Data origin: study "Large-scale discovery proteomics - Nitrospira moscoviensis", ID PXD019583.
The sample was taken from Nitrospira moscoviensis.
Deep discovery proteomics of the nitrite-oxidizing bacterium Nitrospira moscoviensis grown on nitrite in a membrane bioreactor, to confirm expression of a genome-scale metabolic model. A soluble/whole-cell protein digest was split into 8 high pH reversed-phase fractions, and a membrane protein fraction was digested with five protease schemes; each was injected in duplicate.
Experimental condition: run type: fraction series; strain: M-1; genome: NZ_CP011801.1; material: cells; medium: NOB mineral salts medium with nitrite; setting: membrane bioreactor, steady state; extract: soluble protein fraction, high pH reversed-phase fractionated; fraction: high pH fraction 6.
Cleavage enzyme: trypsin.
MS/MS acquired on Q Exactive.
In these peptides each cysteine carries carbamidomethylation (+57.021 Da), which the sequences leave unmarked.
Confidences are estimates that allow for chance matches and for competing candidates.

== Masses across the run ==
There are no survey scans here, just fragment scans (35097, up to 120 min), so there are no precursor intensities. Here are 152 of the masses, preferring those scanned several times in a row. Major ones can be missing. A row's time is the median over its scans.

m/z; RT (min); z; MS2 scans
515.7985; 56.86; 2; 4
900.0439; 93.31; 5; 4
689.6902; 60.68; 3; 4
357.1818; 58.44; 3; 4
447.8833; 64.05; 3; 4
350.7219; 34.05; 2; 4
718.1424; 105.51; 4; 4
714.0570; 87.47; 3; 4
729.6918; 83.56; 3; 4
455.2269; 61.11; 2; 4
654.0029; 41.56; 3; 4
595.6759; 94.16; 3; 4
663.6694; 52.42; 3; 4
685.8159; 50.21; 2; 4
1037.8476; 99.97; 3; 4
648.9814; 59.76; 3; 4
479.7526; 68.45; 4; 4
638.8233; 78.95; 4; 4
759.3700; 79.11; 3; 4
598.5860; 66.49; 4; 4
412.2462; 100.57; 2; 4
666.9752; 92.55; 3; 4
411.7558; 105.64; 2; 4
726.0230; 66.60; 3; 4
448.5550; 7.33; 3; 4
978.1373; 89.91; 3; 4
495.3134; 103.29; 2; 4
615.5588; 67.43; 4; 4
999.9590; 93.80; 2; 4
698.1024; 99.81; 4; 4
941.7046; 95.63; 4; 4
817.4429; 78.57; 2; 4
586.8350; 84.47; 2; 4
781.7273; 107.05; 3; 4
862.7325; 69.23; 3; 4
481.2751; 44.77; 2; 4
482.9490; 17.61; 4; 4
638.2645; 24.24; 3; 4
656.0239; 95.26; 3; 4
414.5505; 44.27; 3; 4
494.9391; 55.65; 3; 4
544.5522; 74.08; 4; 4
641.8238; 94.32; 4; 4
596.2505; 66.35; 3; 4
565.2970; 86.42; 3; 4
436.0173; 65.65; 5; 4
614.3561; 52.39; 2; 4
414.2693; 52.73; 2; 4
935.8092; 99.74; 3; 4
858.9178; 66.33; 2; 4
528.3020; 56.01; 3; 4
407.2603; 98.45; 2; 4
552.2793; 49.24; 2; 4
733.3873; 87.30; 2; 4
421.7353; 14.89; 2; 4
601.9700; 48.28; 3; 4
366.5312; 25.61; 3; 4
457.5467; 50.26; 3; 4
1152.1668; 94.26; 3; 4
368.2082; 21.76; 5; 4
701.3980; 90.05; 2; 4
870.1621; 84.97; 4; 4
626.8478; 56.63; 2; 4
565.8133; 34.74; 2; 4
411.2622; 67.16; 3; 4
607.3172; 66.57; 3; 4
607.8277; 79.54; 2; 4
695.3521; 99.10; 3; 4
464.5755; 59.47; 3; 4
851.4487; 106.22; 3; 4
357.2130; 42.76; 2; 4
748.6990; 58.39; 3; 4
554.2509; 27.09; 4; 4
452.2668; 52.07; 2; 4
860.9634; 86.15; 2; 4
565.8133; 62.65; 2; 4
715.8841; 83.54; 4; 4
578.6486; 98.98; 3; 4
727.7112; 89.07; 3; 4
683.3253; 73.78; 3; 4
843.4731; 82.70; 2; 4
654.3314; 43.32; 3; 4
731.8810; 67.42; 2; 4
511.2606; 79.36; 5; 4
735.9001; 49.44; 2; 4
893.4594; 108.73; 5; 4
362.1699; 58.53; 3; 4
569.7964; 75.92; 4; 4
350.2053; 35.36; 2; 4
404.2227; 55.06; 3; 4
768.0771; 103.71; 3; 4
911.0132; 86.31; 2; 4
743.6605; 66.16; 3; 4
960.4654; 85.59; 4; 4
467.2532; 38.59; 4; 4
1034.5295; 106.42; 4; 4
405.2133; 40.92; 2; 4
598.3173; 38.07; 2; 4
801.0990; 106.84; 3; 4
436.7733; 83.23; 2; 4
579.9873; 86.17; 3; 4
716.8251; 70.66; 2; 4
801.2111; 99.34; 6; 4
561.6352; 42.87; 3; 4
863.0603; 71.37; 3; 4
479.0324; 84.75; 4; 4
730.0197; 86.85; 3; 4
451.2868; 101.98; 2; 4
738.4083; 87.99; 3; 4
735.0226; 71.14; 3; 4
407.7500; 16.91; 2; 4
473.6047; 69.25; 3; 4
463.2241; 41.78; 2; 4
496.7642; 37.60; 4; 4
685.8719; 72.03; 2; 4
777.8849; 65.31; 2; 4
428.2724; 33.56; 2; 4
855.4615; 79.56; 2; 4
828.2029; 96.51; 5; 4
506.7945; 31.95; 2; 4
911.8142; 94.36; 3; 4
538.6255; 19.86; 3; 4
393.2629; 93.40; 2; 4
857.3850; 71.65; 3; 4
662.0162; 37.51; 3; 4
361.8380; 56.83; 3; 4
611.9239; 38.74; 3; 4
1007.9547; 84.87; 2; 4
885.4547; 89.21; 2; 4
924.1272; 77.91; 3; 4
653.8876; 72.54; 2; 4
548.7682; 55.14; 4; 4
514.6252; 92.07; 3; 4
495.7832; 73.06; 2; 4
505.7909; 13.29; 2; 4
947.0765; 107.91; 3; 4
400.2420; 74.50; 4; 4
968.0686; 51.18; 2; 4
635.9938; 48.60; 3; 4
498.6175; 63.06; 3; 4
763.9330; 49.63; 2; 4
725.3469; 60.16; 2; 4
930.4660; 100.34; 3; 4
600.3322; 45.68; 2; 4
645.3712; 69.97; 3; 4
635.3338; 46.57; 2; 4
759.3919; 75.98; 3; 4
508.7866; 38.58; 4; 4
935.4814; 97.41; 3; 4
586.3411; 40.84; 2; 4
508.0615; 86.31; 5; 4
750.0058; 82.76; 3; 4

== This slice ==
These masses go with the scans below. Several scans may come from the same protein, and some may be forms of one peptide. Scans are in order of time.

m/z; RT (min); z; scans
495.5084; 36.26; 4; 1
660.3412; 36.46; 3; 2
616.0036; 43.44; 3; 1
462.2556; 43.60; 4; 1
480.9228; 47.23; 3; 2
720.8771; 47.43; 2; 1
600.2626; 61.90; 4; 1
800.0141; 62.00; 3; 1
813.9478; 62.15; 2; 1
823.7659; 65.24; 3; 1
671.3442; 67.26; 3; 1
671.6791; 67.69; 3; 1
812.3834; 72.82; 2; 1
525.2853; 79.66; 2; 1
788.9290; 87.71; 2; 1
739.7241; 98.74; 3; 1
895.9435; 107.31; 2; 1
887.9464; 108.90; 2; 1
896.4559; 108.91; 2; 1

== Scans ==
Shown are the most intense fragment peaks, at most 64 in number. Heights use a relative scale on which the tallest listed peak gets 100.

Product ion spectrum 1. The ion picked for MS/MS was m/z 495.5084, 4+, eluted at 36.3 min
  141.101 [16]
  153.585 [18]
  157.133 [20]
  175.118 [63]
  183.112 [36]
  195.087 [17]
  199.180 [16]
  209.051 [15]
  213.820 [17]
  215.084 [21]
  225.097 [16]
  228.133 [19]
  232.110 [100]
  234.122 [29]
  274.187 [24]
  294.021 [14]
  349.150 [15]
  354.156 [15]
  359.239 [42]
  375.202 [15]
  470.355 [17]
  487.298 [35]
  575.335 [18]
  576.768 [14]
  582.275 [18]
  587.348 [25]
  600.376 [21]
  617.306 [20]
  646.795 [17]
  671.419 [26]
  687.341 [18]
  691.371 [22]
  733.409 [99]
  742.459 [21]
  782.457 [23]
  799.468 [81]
Top candidate: LNFSHGTQASHGAAIQAIR [99%]
From: Pyruvate kinase (pyk, A0A0K2GJ54)
Fragment annotation: 175.118 [y1] | 359.239 [y3] | 487.298 [y4] | 600.376 [y5] | 671.419 [y6] | 742.459 [y7] | 799.468 [y8] | 228.133 [b2] | 375.202 [b3] | 782.457 [y8-NH3] | 349.150 [NFS internal]

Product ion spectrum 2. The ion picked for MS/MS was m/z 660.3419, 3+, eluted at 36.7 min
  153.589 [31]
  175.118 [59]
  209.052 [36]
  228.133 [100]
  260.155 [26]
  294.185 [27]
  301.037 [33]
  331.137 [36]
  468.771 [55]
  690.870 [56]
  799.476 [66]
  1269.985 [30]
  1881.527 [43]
The same neutral mass as scan 1, in a different charge state and at about the same time. The peaks in common include that scan's b2, y1 and y8.
Top candidate: LNFSHGTQASHGAAIQAIR [90%]
From: Pyruvate kinase (pyk, A0A0K2GJ54)
Fragment annotation: 175.118 [y1] | 799.476 [y8] | 468.771 [y9++] | 690.870 [y14++] | 228.133 [b2]

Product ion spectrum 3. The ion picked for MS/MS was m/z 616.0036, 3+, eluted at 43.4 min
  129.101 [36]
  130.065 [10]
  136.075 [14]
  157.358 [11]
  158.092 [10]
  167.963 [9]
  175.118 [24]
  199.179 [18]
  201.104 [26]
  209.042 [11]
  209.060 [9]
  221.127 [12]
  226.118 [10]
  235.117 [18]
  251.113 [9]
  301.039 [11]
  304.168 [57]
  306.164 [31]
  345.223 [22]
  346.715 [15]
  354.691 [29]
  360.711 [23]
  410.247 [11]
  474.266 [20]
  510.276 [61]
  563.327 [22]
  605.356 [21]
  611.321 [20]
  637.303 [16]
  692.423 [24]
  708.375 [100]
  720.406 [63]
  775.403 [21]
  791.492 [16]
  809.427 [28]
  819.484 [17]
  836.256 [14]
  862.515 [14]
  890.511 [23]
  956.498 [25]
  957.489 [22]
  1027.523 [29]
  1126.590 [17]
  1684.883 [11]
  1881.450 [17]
Top candidate: QRPGAPIVAFTPHEGIR [99%]
From: Pyruvate kinase (pyk, A0A0K2GJ54)
Fragment annotation: 175.118 [y1] | 345.223 [y3] | 474.266 [y4] | 611.321 [y5] | 306.164 [y5++] | 708.375 [y6] | 354.691 [y6++] | 809.427 [y7] | 956.498 [y8] | 1027.523 [y9] | 1126.590 [y10] | 510.276 [b5] | 304.168 [b6++] | 720.406 [b7] | 360.711 [b7++] | 819.484 [b8] | 410.247 [b8++] | 890.511 [b9] | 158.092 [y1-NH3] | 226.118 [PGA internal] | 235.117 [PH internal]

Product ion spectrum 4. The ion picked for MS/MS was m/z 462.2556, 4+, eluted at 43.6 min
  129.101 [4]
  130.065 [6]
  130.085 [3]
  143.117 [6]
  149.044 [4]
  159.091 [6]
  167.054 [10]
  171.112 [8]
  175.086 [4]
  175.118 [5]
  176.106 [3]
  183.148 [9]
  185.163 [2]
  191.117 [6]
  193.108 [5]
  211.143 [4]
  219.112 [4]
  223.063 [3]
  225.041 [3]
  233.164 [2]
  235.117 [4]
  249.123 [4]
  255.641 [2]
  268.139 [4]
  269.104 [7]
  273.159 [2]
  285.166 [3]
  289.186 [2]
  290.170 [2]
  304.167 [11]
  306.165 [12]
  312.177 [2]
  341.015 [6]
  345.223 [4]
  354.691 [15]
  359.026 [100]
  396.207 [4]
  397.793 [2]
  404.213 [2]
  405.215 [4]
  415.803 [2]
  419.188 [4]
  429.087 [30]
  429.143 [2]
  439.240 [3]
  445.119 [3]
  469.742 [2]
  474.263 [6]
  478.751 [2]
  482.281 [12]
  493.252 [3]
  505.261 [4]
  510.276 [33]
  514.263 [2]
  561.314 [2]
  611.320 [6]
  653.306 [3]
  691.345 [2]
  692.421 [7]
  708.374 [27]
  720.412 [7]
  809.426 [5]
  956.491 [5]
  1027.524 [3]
The same neutral mass as scan 3, at another charge and at about the same time. Shared peaks include that scan's y4, y5, y5++, y6, y6++, y7, y8 and y9.
Top candidate: QRPGAPIVAFTPHEGIR [99%]
From: Pyruvate kinase (pyk, A0A0K2GJ54)
Fragment annotation: 175.118 [y1] | 345.223 [y3] | 474.263 [y4] | 611.320 [y5] | 306.165 [y5++] | 708.374 [y6] | 354.691 [y6++] | 809.426 [y7] | 405.215 [y7++] | 956.491 [y8] | 478.751 [y8++] | 1027.524 [y9] | 514.263 [y9++] | 285.166 [b2] | 439.240 [b4] | 510.276 [b5] | 255.641 [b5++] | 304.167 [b6++] | 720.412 [b7] | 691.345 [y6-NH3] | 396.207 [y7-H2O++] | 469.742 [y8-H2O++] | 505.261 [y9-H2O++] | 268.139 [b2-NH3] | 493.252 [b5-NH3] | 482.281 [a5] | 692.421 [a7]

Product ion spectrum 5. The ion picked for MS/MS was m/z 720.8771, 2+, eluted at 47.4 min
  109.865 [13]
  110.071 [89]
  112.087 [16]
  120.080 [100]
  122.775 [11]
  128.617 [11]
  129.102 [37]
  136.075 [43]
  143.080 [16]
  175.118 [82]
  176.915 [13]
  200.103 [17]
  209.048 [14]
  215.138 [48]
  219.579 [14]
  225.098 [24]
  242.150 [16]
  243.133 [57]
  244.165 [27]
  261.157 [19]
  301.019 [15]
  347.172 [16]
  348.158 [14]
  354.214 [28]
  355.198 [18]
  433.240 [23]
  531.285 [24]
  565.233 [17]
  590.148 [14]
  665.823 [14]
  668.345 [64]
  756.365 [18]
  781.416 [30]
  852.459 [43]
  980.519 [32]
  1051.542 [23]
Top candidate: ELFAQAIHATSPR [99%]
From: Sigma-54 dependent DNA-binding response regulator (NITMOv2_0987, A0A0K2G992)
Fragment annotation: 175.118 [y1] | 531.285 [y5] | 668.345 [y6] | 852.459 [y8] | 980.519 [y9] | 243.133 [b2] | 215.138 [a2] | 200.103 [AQ internal] | 261.157 [LF internal] | 347.172 [FAQ internal] | 110.071 [immonium H] | 112.087 [immonium R-NH3] | 120.080 [immonium F]

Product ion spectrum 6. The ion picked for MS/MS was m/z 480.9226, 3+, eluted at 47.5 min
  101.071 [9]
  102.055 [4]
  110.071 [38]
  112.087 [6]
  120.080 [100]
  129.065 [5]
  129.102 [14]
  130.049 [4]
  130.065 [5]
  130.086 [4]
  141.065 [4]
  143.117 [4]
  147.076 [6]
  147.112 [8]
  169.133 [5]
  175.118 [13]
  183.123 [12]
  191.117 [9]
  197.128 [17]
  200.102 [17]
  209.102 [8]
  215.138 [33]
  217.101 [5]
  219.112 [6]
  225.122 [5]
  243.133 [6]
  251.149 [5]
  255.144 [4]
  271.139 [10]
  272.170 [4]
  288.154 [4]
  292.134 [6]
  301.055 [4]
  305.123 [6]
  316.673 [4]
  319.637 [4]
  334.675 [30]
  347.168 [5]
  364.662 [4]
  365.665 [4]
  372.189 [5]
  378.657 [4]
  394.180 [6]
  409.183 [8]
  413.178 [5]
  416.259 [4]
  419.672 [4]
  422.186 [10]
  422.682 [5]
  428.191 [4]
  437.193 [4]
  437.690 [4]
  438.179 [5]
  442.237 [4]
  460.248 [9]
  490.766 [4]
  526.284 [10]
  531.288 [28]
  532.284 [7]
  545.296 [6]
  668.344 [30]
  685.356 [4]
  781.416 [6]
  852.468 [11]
Same neutral mass as scan 5, at another charge and at about the same time. The peaks in common include that scan's b2, y1, y5, y6 and y8.
Top candidate: ELFAQAIHATSPR [99%]
From: Sigma-54 dependent DNA-binding response regulator (NITMOv2_0987, A0A0K2G992)
Fragment annotation: 175.118 [y1] | 272.170 [y2] | 460.248 [y4] | 531.288 [y5] | 668.344 [y6] | 334.675 [y6++] | 852.468 [y8] | 490.766 [y9++] | 526.284 [y10++] | 243.133 [b2] | 255.144 [y2-NH3] | 442.237 [y4-H2O] | 225.122 [b2-H2O] | 372.189 [b3-H2O] | 102.055 [a1] | 215.138 [a2] | 191.117 [FA-CO internal] | 200.102 [AQ internal] | 209.102 [HA internal] | 219.112 [FA internal] | 251.149 [IH internal] | 271.139 [AQA internal] | 347.168 [FAQ internal] | 101.071 [immonium Q] | 110.071 [immonium H] | 112.087 [immonium R-NH3] | 120.080 [immonium F]

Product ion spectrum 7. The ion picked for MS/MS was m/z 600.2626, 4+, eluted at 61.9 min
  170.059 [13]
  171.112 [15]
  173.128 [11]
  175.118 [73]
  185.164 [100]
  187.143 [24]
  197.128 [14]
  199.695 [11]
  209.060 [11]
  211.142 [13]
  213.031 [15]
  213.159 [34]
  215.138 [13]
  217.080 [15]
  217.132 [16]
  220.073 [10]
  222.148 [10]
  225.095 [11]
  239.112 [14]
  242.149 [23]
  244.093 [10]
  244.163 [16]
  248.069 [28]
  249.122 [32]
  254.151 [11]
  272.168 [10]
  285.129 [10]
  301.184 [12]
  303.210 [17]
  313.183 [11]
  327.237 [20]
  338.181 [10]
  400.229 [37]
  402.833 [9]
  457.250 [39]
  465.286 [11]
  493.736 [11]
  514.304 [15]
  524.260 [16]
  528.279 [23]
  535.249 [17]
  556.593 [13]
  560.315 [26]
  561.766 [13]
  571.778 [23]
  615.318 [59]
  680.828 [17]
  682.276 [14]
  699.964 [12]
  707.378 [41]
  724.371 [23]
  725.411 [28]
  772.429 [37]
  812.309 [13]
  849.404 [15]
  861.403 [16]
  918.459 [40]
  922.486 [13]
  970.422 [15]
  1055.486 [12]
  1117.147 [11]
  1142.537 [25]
Top candidate: LVSCSEDDMFASHGHSIWYR as its M+1 isotope [90%]
From: Spore protein YkvP/CgeB glycosyl transferase-like domain-containing protein (NITMOv2_3504, A0A0K2GG22)
Fragment annotation: 175.118 [y1] | 338.181 [y2] | 524.260 [y3] | 724.371 [y5] | 918.459 [y7] | 1142.537 [y9] | 571.778 [y9++] | 680.828 [y11++] | 699.964 [y17+++] | 213.159 [b2] | 185.164 [a2]

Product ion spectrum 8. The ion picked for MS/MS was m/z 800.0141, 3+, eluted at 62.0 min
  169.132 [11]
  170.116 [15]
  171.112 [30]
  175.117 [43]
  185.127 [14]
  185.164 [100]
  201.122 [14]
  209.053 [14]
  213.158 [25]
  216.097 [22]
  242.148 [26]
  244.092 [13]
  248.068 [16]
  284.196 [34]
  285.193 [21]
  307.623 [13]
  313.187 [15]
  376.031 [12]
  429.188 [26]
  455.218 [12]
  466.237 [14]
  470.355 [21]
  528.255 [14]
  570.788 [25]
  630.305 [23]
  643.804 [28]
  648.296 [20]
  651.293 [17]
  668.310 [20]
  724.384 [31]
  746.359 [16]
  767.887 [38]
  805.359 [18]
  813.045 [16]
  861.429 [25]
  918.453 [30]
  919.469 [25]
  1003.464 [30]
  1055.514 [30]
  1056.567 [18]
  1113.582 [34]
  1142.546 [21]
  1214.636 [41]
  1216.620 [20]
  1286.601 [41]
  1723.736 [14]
Top candidate: LVSCSEDDMFASHGHSIWYR as its M+1 isotope [90%]
From: Spore protein YkvP/CgeB glycosyl transferase-like domain-containing protein (NITMOv2_3504, A0A0K2GG22)
Fragment annotation: 175.117 [y1] | 724.384 [y5] | 861.429 [y6] | 918.453 [y7] | 1055.514 [y8] | 528.255 [y8++] | 1142.546 [y9] | 746.359 [y12++] | 213.158 [b2] | 185.164 [a2]

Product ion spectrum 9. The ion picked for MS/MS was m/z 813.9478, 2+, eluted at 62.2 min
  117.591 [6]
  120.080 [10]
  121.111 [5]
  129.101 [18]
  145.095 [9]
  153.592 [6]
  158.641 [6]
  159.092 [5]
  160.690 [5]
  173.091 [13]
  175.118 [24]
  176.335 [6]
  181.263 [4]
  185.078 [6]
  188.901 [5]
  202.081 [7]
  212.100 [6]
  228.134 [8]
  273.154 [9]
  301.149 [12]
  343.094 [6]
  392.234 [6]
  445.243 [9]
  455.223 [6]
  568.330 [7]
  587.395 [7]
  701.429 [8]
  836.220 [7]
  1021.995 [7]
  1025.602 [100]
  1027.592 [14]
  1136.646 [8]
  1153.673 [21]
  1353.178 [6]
Top candidate: TASGGVQPNLNLSLVR as its M+1 isotope [90%]
From: Type I restriction modification DNA specificity domain-containing protein (NITMOv2_1887, A0A0K2GCI1)
Fragment annotation: 175.118 [y1] | 587.395 [y5] | 701.429 [y6] | 1025.602 [y9] | 1153.673 [y10] | 173.091 [b2] | 1136.646 [y10-NH3] | 568.330 [y10-H2O++] | 455.223 [b6-H2O] | 145.095 [a2] | 202.081 [SGG internal] | 212.100 [PN internal] | 228.134 [VQ internal] | 301.149 [SGGV internal]

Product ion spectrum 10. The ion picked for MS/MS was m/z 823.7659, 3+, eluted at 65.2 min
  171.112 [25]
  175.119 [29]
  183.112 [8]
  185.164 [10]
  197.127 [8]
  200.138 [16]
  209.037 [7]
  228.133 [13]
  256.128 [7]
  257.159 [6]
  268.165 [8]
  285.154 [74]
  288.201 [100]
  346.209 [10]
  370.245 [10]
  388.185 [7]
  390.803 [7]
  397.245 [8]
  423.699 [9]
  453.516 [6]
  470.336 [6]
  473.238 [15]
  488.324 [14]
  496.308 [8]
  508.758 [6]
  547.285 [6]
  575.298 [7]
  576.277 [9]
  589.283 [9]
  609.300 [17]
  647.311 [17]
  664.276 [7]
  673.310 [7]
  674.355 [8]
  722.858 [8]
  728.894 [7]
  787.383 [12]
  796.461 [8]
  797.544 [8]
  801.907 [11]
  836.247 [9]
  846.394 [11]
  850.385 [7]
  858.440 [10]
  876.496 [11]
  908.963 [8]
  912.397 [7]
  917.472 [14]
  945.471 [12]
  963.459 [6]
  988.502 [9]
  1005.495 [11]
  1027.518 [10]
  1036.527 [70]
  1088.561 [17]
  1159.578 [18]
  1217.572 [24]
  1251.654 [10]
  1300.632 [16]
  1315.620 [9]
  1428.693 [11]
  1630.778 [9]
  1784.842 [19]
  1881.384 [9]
Top candidate: GLNLPGTTISAPTLTDKDRDDIR [90%]
From: Pyruvate kinase (pyk, A0A0K2GJ54)
Fragment annotation: 175.119 [y1] | 288.201 [y2] | 674.355 [y5] | 917.472 [y7] | 722.858 [y12++] | 801.907 [y14++] | 858.440 [y15++] | 908.963 [y16++] | 1036.527 [y19++] | 171.112 [b2] | 285.154 [b3] | 1027.518 [y19-H2O++] | 257.159 [a3] | 200.138 [LN-CO internal] | 228.133 [LN internal] | 256.128 [PGT internal] | 268.165 [LPG internal]

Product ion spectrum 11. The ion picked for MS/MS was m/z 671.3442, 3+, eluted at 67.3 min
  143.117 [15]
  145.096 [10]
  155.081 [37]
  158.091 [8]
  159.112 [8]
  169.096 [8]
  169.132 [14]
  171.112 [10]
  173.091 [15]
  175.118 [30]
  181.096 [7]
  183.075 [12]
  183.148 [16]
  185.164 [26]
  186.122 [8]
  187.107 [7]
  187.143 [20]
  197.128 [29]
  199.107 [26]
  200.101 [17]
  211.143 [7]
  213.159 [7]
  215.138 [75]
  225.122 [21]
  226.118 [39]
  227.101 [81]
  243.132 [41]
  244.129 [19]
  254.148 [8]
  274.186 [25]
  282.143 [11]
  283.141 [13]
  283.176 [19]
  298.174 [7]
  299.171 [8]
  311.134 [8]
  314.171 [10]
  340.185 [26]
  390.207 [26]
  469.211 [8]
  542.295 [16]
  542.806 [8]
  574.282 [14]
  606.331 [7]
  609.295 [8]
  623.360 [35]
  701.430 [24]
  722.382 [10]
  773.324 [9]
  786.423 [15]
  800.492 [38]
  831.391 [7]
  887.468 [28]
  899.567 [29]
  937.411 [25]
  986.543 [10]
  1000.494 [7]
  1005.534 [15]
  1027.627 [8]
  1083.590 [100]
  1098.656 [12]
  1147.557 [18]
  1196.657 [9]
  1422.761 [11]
Top candidate: ATAAGSMPELPVTYPHLTR [99%]
From: Pyruvate kinase (pyk, A0A0K2GJ54)
Fragment annotation: 175.118 [y1] | 623.360 [y5] | 786.423 [y6] | 887.468 [y7] | 986.543 [y8] | 1083.590 [y9] | 542.295 [y9++] | 1196.657 [y10] | 1422.761 [y12] | 173.091 [b2] | 244.129 [b3] | 158.091 [y1-NH3] | 186.122 [y3-H2O++] | 606.331 [y5-NH3] | 155.081 [b2-H2O] | 226.118 [b3-H2O] | 145.096 [a2] | 200.101 [AAG internal] | 298.174 [PVT internal] | 340.185 [PEL internal]

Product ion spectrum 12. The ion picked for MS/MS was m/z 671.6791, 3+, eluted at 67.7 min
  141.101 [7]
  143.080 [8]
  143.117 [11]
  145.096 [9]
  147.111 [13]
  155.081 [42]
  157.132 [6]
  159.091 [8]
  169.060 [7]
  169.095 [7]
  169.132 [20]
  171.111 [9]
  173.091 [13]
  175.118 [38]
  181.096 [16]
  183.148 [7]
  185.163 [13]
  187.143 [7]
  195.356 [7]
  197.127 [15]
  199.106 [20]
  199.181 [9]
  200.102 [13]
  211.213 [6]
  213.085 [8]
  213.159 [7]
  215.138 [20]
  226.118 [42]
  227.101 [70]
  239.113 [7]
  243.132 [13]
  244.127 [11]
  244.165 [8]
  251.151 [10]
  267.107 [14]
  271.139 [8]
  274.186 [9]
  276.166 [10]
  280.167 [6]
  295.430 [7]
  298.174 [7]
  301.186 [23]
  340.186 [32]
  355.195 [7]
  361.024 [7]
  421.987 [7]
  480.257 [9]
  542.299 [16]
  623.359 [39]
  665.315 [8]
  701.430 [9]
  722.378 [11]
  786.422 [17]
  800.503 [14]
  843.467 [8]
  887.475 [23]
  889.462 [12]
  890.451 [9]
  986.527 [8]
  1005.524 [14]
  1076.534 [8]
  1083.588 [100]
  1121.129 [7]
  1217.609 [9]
Top candidate: ATAAGSMPELPVTYPHLTR as its M+1 isotope [99%]
From: Pyruvate kinase (pyk, A0A0K2GJ54)
Fragment annotation: 175.118 [y1] | 276.166 [y2] | 623.359 [y5] | 786.422 [y6] | 887.475 [y7] | 986.527 [y8] | 1083.588 [y9] | 542.299 [y9++] | 173.091 [b2] | 244.127 [b3] | 155.081 [b2-H2O] | 226.118 [b3-H2O] | 145.096 [a2] | 200.102 [AAG internal] | 298.174 [PVT internal] | 340.186 [PEL internal]

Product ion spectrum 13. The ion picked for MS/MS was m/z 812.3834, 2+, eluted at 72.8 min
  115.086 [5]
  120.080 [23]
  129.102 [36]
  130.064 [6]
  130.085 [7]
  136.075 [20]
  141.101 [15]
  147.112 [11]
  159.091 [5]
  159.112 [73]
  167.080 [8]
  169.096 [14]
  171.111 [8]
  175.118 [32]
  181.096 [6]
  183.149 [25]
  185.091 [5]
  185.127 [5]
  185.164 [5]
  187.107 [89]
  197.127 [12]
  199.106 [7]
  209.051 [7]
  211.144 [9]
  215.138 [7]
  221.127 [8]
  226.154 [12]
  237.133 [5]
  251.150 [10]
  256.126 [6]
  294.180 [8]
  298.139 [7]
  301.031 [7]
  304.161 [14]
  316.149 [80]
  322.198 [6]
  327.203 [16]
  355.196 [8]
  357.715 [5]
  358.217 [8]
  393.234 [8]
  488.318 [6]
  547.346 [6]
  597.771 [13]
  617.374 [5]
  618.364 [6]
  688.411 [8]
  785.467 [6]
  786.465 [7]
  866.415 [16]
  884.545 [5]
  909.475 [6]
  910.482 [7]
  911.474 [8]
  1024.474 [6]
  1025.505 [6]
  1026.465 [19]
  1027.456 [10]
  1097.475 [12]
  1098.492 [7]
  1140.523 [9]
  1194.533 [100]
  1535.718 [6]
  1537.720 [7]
Top candidate: SVEIPACGGFMLGER as its M+1 isotope [99%]
From: Spore protein YkvP/CgeB glycosyl transferase-like domain-containing protein (NITMOv2_3504, A0A0K2GG22)
Fragment annotation: 175.118 [y1] | 304.161 [y2] | 866.415 [y8] | 1097.475 [y10] | 1194.533 [y11] | 597.771 [y11++] | 1535.718 [y14] | 187.107 [b2] | 316.149 [b3] | 169.096 [b2-H2O] | 298.139 [b3-H2O] | 159.112 [a2] | 171.111 [LG internal] | 183.149 [IP-CO internal] | 211.144 [IP internal] | 120.080 [immonium F]

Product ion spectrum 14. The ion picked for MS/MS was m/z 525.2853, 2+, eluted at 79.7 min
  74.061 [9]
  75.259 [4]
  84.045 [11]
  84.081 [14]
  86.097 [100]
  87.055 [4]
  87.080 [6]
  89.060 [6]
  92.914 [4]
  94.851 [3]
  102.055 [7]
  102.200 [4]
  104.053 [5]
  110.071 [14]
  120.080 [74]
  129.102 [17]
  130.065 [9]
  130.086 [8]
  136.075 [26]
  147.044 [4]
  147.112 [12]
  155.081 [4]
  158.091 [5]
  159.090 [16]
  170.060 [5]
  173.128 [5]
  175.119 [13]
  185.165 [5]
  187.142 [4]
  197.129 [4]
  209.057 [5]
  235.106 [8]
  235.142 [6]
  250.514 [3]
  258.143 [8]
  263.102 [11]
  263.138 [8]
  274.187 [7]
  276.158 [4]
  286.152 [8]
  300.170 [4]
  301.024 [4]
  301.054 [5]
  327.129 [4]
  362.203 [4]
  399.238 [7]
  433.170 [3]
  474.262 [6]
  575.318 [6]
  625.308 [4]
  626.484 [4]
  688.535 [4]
Top candidate: FDLVWIEK [55%]; else anything else [45%]
From: Spore protein YkvP/CgeB glycosyl transferase-like domain-containing protein (NITMOv2_3504, A0A0K2GG22), if the peptide is right
Fragment annotation: 147.112 [y1] | 276.158 [y2] | 575.318 [y4] | 263.102 [b2] | 129.102 [y1-H2O] | 130.086 [y1-NH3] | 258.143 [y2-H2O] | 235.106 [a2] | 300.170 [WI internal] | 399.238 [LVW internal] | 84.045 [immonium E-H2O] | 84.081 [immonium K-NH3] | 86.097 [immonium L/I] | 102.055 [immonium E] | 120.080 [immonium F] | 159.090 [immonium W]

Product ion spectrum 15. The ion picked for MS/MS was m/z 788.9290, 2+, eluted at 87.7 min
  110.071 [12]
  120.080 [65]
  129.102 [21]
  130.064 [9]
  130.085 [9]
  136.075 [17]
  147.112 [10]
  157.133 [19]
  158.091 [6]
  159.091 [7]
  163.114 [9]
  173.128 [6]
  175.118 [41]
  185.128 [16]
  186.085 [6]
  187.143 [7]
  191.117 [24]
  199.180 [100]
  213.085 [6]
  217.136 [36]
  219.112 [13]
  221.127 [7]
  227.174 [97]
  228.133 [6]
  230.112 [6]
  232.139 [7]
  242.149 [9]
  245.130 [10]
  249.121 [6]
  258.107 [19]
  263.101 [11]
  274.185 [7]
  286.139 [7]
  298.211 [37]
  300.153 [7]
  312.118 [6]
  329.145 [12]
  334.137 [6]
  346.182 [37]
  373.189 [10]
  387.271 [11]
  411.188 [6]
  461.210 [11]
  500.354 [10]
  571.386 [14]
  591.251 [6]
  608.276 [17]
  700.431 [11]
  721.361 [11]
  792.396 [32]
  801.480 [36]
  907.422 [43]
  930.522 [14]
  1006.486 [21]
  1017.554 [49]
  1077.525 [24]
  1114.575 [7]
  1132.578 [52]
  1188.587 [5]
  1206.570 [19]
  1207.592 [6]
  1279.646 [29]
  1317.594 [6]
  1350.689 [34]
Top candidate: LLAFDSETEALLVR [99%]
From: Uncharacterized protein (NITMOv2_1962, A0A0K2GBY4)
Fragment annotation: 175.118 [y1] | 274.185 [y2] | 387.271 [y3] | 500.354 [y4] | 571.386 [y5] | 700.431 [y6] | 801.480 [y7] | 930.522 [y8] | 1017.554 [y9] | 1132.578 [y10] | 1279.646 [y11] | 1350.689 [y12] | 227.174 [b2] | 298.211 [b3] | 158.091 [y1-NH3] | 1114.575 [y10-H2O] | 199.180 [a2] | 157.133 [LA-CO internal] | 185.128 [LA internal] | 191.117 [AF-CO internal] | 219.112 [AF internal] | 263.101 [FD internal] | 334.137 [AFD internal] | 120.080 [immonium F]

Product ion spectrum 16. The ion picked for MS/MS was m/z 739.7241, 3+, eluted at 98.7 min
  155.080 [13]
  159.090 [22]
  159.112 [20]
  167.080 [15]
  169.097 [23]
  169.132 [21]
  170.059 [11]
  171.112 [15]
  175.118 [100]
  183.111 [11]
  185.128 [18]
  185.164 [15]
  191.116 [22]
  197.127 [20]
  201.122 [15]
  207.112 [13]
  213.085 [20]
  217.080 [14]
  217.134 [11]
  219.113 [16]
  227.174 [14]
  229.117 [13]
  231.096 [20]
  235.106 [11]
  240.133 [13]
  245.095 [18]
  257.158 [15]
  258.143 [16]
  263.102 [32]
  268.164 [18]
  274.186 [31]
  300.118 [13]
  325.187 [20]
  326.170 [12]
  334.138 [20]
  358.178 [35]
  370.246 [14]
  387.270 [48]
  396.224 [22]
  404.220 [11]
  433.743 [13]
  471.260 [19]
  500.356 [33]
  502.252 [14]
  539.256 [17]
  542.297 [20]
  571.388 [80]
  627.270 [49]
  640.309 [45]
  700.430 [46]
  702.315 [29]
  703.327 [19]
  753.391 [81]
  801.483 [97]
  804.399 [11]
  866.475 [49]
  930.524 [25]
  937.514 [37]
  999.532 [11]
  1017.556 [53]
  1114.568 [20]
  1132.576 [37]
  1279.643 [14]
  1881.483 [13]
Top candidate: APVQPM[Oxidation]LLAFDSETEALLVR as its M+1 isotope [98%]
From: Uncharacterized protein (NITMOv2_1962, A0A0K2GBY4)
Fragment annotation: 175.118 [y1] | 274.186 [y2] | 387.270 [y3] | 500.356 [y4] | 571.388 [y5] | 700.430 [y6] | 801.483 [y7] | 930.524 [y8] | 1017.556 [y9] | 1132.576 [y10] | 1279.643 [y11] | 169.097 [b2] | 268.164 [b3] | 396.224 [b4] | 640.309 [b6] | 753.391 [b7] | 866.475 [b8] | 937.514 [b9] | 257.158 [y2-NH3] | 370.246 [y3-NH3] | 999.532 [y9-H2O] | 1114.568 [y10-H2O] | 169.132 [PV-CO internal] | 185.128 [LA internal] | 191.116 [AF-CO internal] | 197.127 [PV internal] | 213.085 [ET-H2O internal] | 217.080 [SE internal] | 219.113 [AF internal] | 227.174 [LL internal] | 231.096 [ET internal] | 235.106 [FD-CO internal] | 245.095 [PM[Oxidation] internal] | 263.102 [FD internal] | 325.187 [PVQ internal] | 334.138 [AFD internal] | 358.178 [PM[Oxidation]L internal] | 471.260 [PM[Oxidation]LL internal] | 542.297 [PM[Oxidation]LLA internal]

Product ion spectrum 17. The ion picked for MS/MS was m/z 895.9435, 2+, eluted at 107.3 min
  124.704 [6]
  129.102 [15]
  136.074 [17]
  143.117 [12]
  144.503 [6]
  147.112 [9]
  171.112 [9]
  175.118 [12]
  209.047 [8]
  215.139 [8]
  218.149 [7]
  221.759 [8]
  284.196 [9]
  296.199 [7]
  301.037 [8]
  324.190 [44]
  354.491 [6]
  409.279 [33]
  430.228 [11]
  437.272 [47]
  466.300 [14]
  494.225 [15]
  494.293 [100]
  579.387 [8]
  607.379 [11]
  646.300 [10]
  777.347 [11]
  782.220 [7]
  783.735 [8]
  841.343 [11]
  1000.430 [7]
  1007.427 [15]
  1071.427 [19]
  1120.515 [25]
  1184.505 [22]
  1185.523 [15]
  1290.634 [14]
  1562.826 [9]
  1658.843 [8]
Top candidate: [Gln->pyro-Glu]-QVLLGILTEMTDM[Oxidation]EAK [95%]
From: Uncharacterized protein (NITMOv2_1962, A0A0K2GBY4)
Fragment annotation: 147.112 [y1] | 218.149 [y2] | 494.225 [y4] | 841.343 [y7] | 1071.427 [y9] | 1184.505 [y10] | 324.190 [b3] | 437.272 [b4] | 494.293 [b5] | 607.379 [b6] | 129.102 [y1-H2O] | 430.228 [y4-CH4SO] | 646.300 [y6-CH4SO] | 1007.427 [y9-CH4SO] | 1120.515 [y10-CH4SO] | 296.199 [a3] | 409.279 [a4] | 466.300 [a5] | 579.387 [a6] | 143.117 [LG-CO internal] | 171.112 [LG internal] | 215.139 [LT internal] | 284.196 [LLG internal]

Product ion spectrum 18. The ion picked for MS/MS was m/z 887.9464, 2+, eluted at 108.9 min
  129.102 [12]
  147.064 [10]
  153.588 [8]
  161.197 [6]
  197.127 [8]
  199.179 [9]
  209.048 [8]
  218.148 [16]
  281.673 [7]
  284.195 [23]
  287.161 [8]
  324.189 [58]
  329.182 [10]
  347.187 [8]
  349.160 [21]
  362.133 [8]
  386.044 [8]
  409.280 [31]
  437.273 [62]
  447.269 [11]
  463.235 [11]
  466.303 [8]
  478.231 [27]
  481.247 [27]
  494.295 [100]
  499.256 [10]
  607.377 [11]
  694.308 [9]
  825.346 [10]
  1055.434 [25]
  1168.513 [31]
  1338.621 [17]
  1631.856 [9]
Against scan 17, this peptide measures about 15.99 Da lighter. Shared peaks include that scan's b3, b4, b5, b6 and y2. Moved by the same mass: scan 17's y4 to 478.231, y7 to 825.346, y9 to 1055.434, y10 to 1168.513.
Top candidate: [Gln->pyro-Glu]-QVLLGILTEMTDMEAK [99%]
From: Uncharacterized protein (NITMOv2_1962, A0A0K2GBY4)
Fragment annotation: 218.148 [y2] | 347.187 [y3] | 478.231 [y4] | 694.308 [y6] | 825.346 [y7] | 1055.434 [y9] | 1168.513 [y10] | 1338.621 [y12] | 324.189 [b3] | 437.273 [b4] | 494.295 [b5] | 607.377 [b6] | 129.102 [y1-H2O] | 329.182 [y3-H2O] | 409.280 [a4] | 466.303 [a5] | 284.195 [LLG internal]

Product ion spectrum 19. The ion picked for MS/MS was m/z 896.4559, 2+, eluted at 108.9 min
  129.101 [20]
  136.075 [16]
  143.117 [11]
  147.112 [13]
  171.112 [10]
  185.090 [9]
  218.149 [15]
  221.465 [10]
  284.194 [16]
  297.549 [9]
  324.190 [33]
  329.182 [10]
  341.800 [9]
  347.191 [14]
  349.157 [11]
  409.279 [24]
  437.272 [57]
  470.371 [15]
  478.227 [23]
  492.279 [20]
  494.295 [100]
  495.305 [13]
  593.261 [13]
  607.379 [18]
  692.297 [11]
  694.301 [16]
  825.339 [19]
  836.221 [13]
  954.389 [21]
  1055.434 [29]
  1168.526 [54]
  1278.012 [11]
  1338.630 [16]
Relative to scan 18, the neutral mass is about 17.02 Da heavier. Shared peaks include scan 18's y2, y3, y4, y6, y7, y9, y10 and y12.
Top candidate: QVLLGILTEMTDMEAK [90%]
From: Uncharacterized protein (NITMOv2_1962, A0A0K2GBY4)
Fragment annotation: 147.112 [y1] | 218.149 [y2] | 347.191 [y3] | 478.227 [y4] | 593.261 [y5] | 694.301 [y6] | 825.339 [y7] | 954.389 [y8] | 1055.434 [y9] | 1168.526 [y10] | 1338.630 [y12] | 129.101 [y1-H2O] | 329.182 [y3-H2O] | 324.190 [b3-NH3] | 437.272 [b4-NH3] | 494.295 [b5-NH3] | 607.379 [b6-NH3] | 143.117 [LG-CO internal] | 171.112 [LG internal] | 284.194 [LLG internal]

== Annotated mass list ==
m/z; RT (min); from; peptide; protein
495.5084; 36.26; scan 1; LNFSHGTQASHGAAIQAIR; pyk
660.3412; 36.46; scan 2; LNFSHGTQASHGAAIQAIR; pyk
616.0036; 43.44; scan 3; QRPGAPIVAFTPHEGIR; pyk
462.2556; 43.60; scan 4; QRPGAPIVAFTPHEGIR; pyk
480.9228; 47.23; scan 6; ELFAQAIHATSPR; Sigma-54 dependent DNA-binding response regulator (A0A0K2G992)
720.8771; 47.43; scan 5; ELFAQAIHATSPR; Sigma-54 dependent DNA-binding response regulator (A0A0K2G992)
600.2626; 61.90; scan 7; LVSCSEDDMFASHGHSIWYR as its M+1 isotope; Spore protein YkvP/CgeB glycosyl transferase-like domain-containing protein (A0A0K2GG22)
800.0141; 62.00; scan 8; LVSCSEDDMFASHGHSIWYR as its M+1 isotope; Spore protein YkvP/CgeB glycosyl transferase-like domain-containing protein (A0A0K2GG22)
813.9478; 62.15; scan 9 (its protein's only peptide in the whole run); TASGGVQPNLNLSLVR as its M+1 isotope; Type I restriction modification DNA specificity domain-containing protein (A0A0K2GCI1) (rests on one peptide)
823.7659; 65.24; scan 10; GLNLPGTTISAPTLTDKDRDDIR; pyk
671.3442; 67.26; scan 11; ATAAGSMPELPVTYPHLTR; pyk
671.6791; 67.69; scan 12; ATAAGSMPELPVTYPHLTR as its M+1 isotope; pyk
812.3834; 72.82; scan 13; SVEIPACGGFMLGER as its M+1 isotope; Spore protein YkvP/CgeB glycosyl transferase-like domain-containing protein (A0A0K2GG22)
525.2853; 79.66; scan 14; FDLVWIEK (uncertain); Spore protein YkvP/CgeB glycosyl transferase-like domain-containing protein (A0A0K2GG22), if the peptide is right
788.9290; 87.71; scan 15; LLAFDSETEALLVR; Uncharacterized protein (A0A0K2GBY4)
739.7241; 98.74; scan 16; APVQPM[Oxidation]LLAFDSETEALLVR as its M+1 isotope; Uncharacterized protein (A0A0K2GBY4)
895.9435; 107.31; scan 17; [Gln->pyro-Glu]-QVLLGILTEMTDM[Oxidation]EAK; Uncharacterized protein (A0A0K2GBY4)
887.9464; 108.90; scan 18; [Gln->pyro-Glu]-QVLLGILTEMTDMEAK; Uncharacterized protein (A0A0K2GBY4)
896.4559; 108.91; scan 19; QVLLGILTEMTDMEAK; Uncharacterized protein (A0A0K2GBY4)

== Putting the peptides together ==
- Scans 1, 2, 3, 4, 10, 11 and 12: 4 peptides of Pyruvate kinase (pyk, A0A0K2GJ54). These scans cover residues 47-65, 121-139, 181-203 and 414-430 of its 496 residues.
- Scans 7, 8 and 13: 2 peptides of Spore protein YkvP/CgeB glycosyl transferase-like domain-containing protein (NITMOv2_3504, A0A0K2GG22). These scans cover residues 107-126 and 262-276 of its 350 residues. Scan 14 may belong here too.
- Scans 15, 16, 17, 18 and 19: 3 peptides of Uncharacterized protein (NITMOv2_1962, A0A0K2GBY4). These scans cover residues 31-50 and 98-113 of its 129 residues.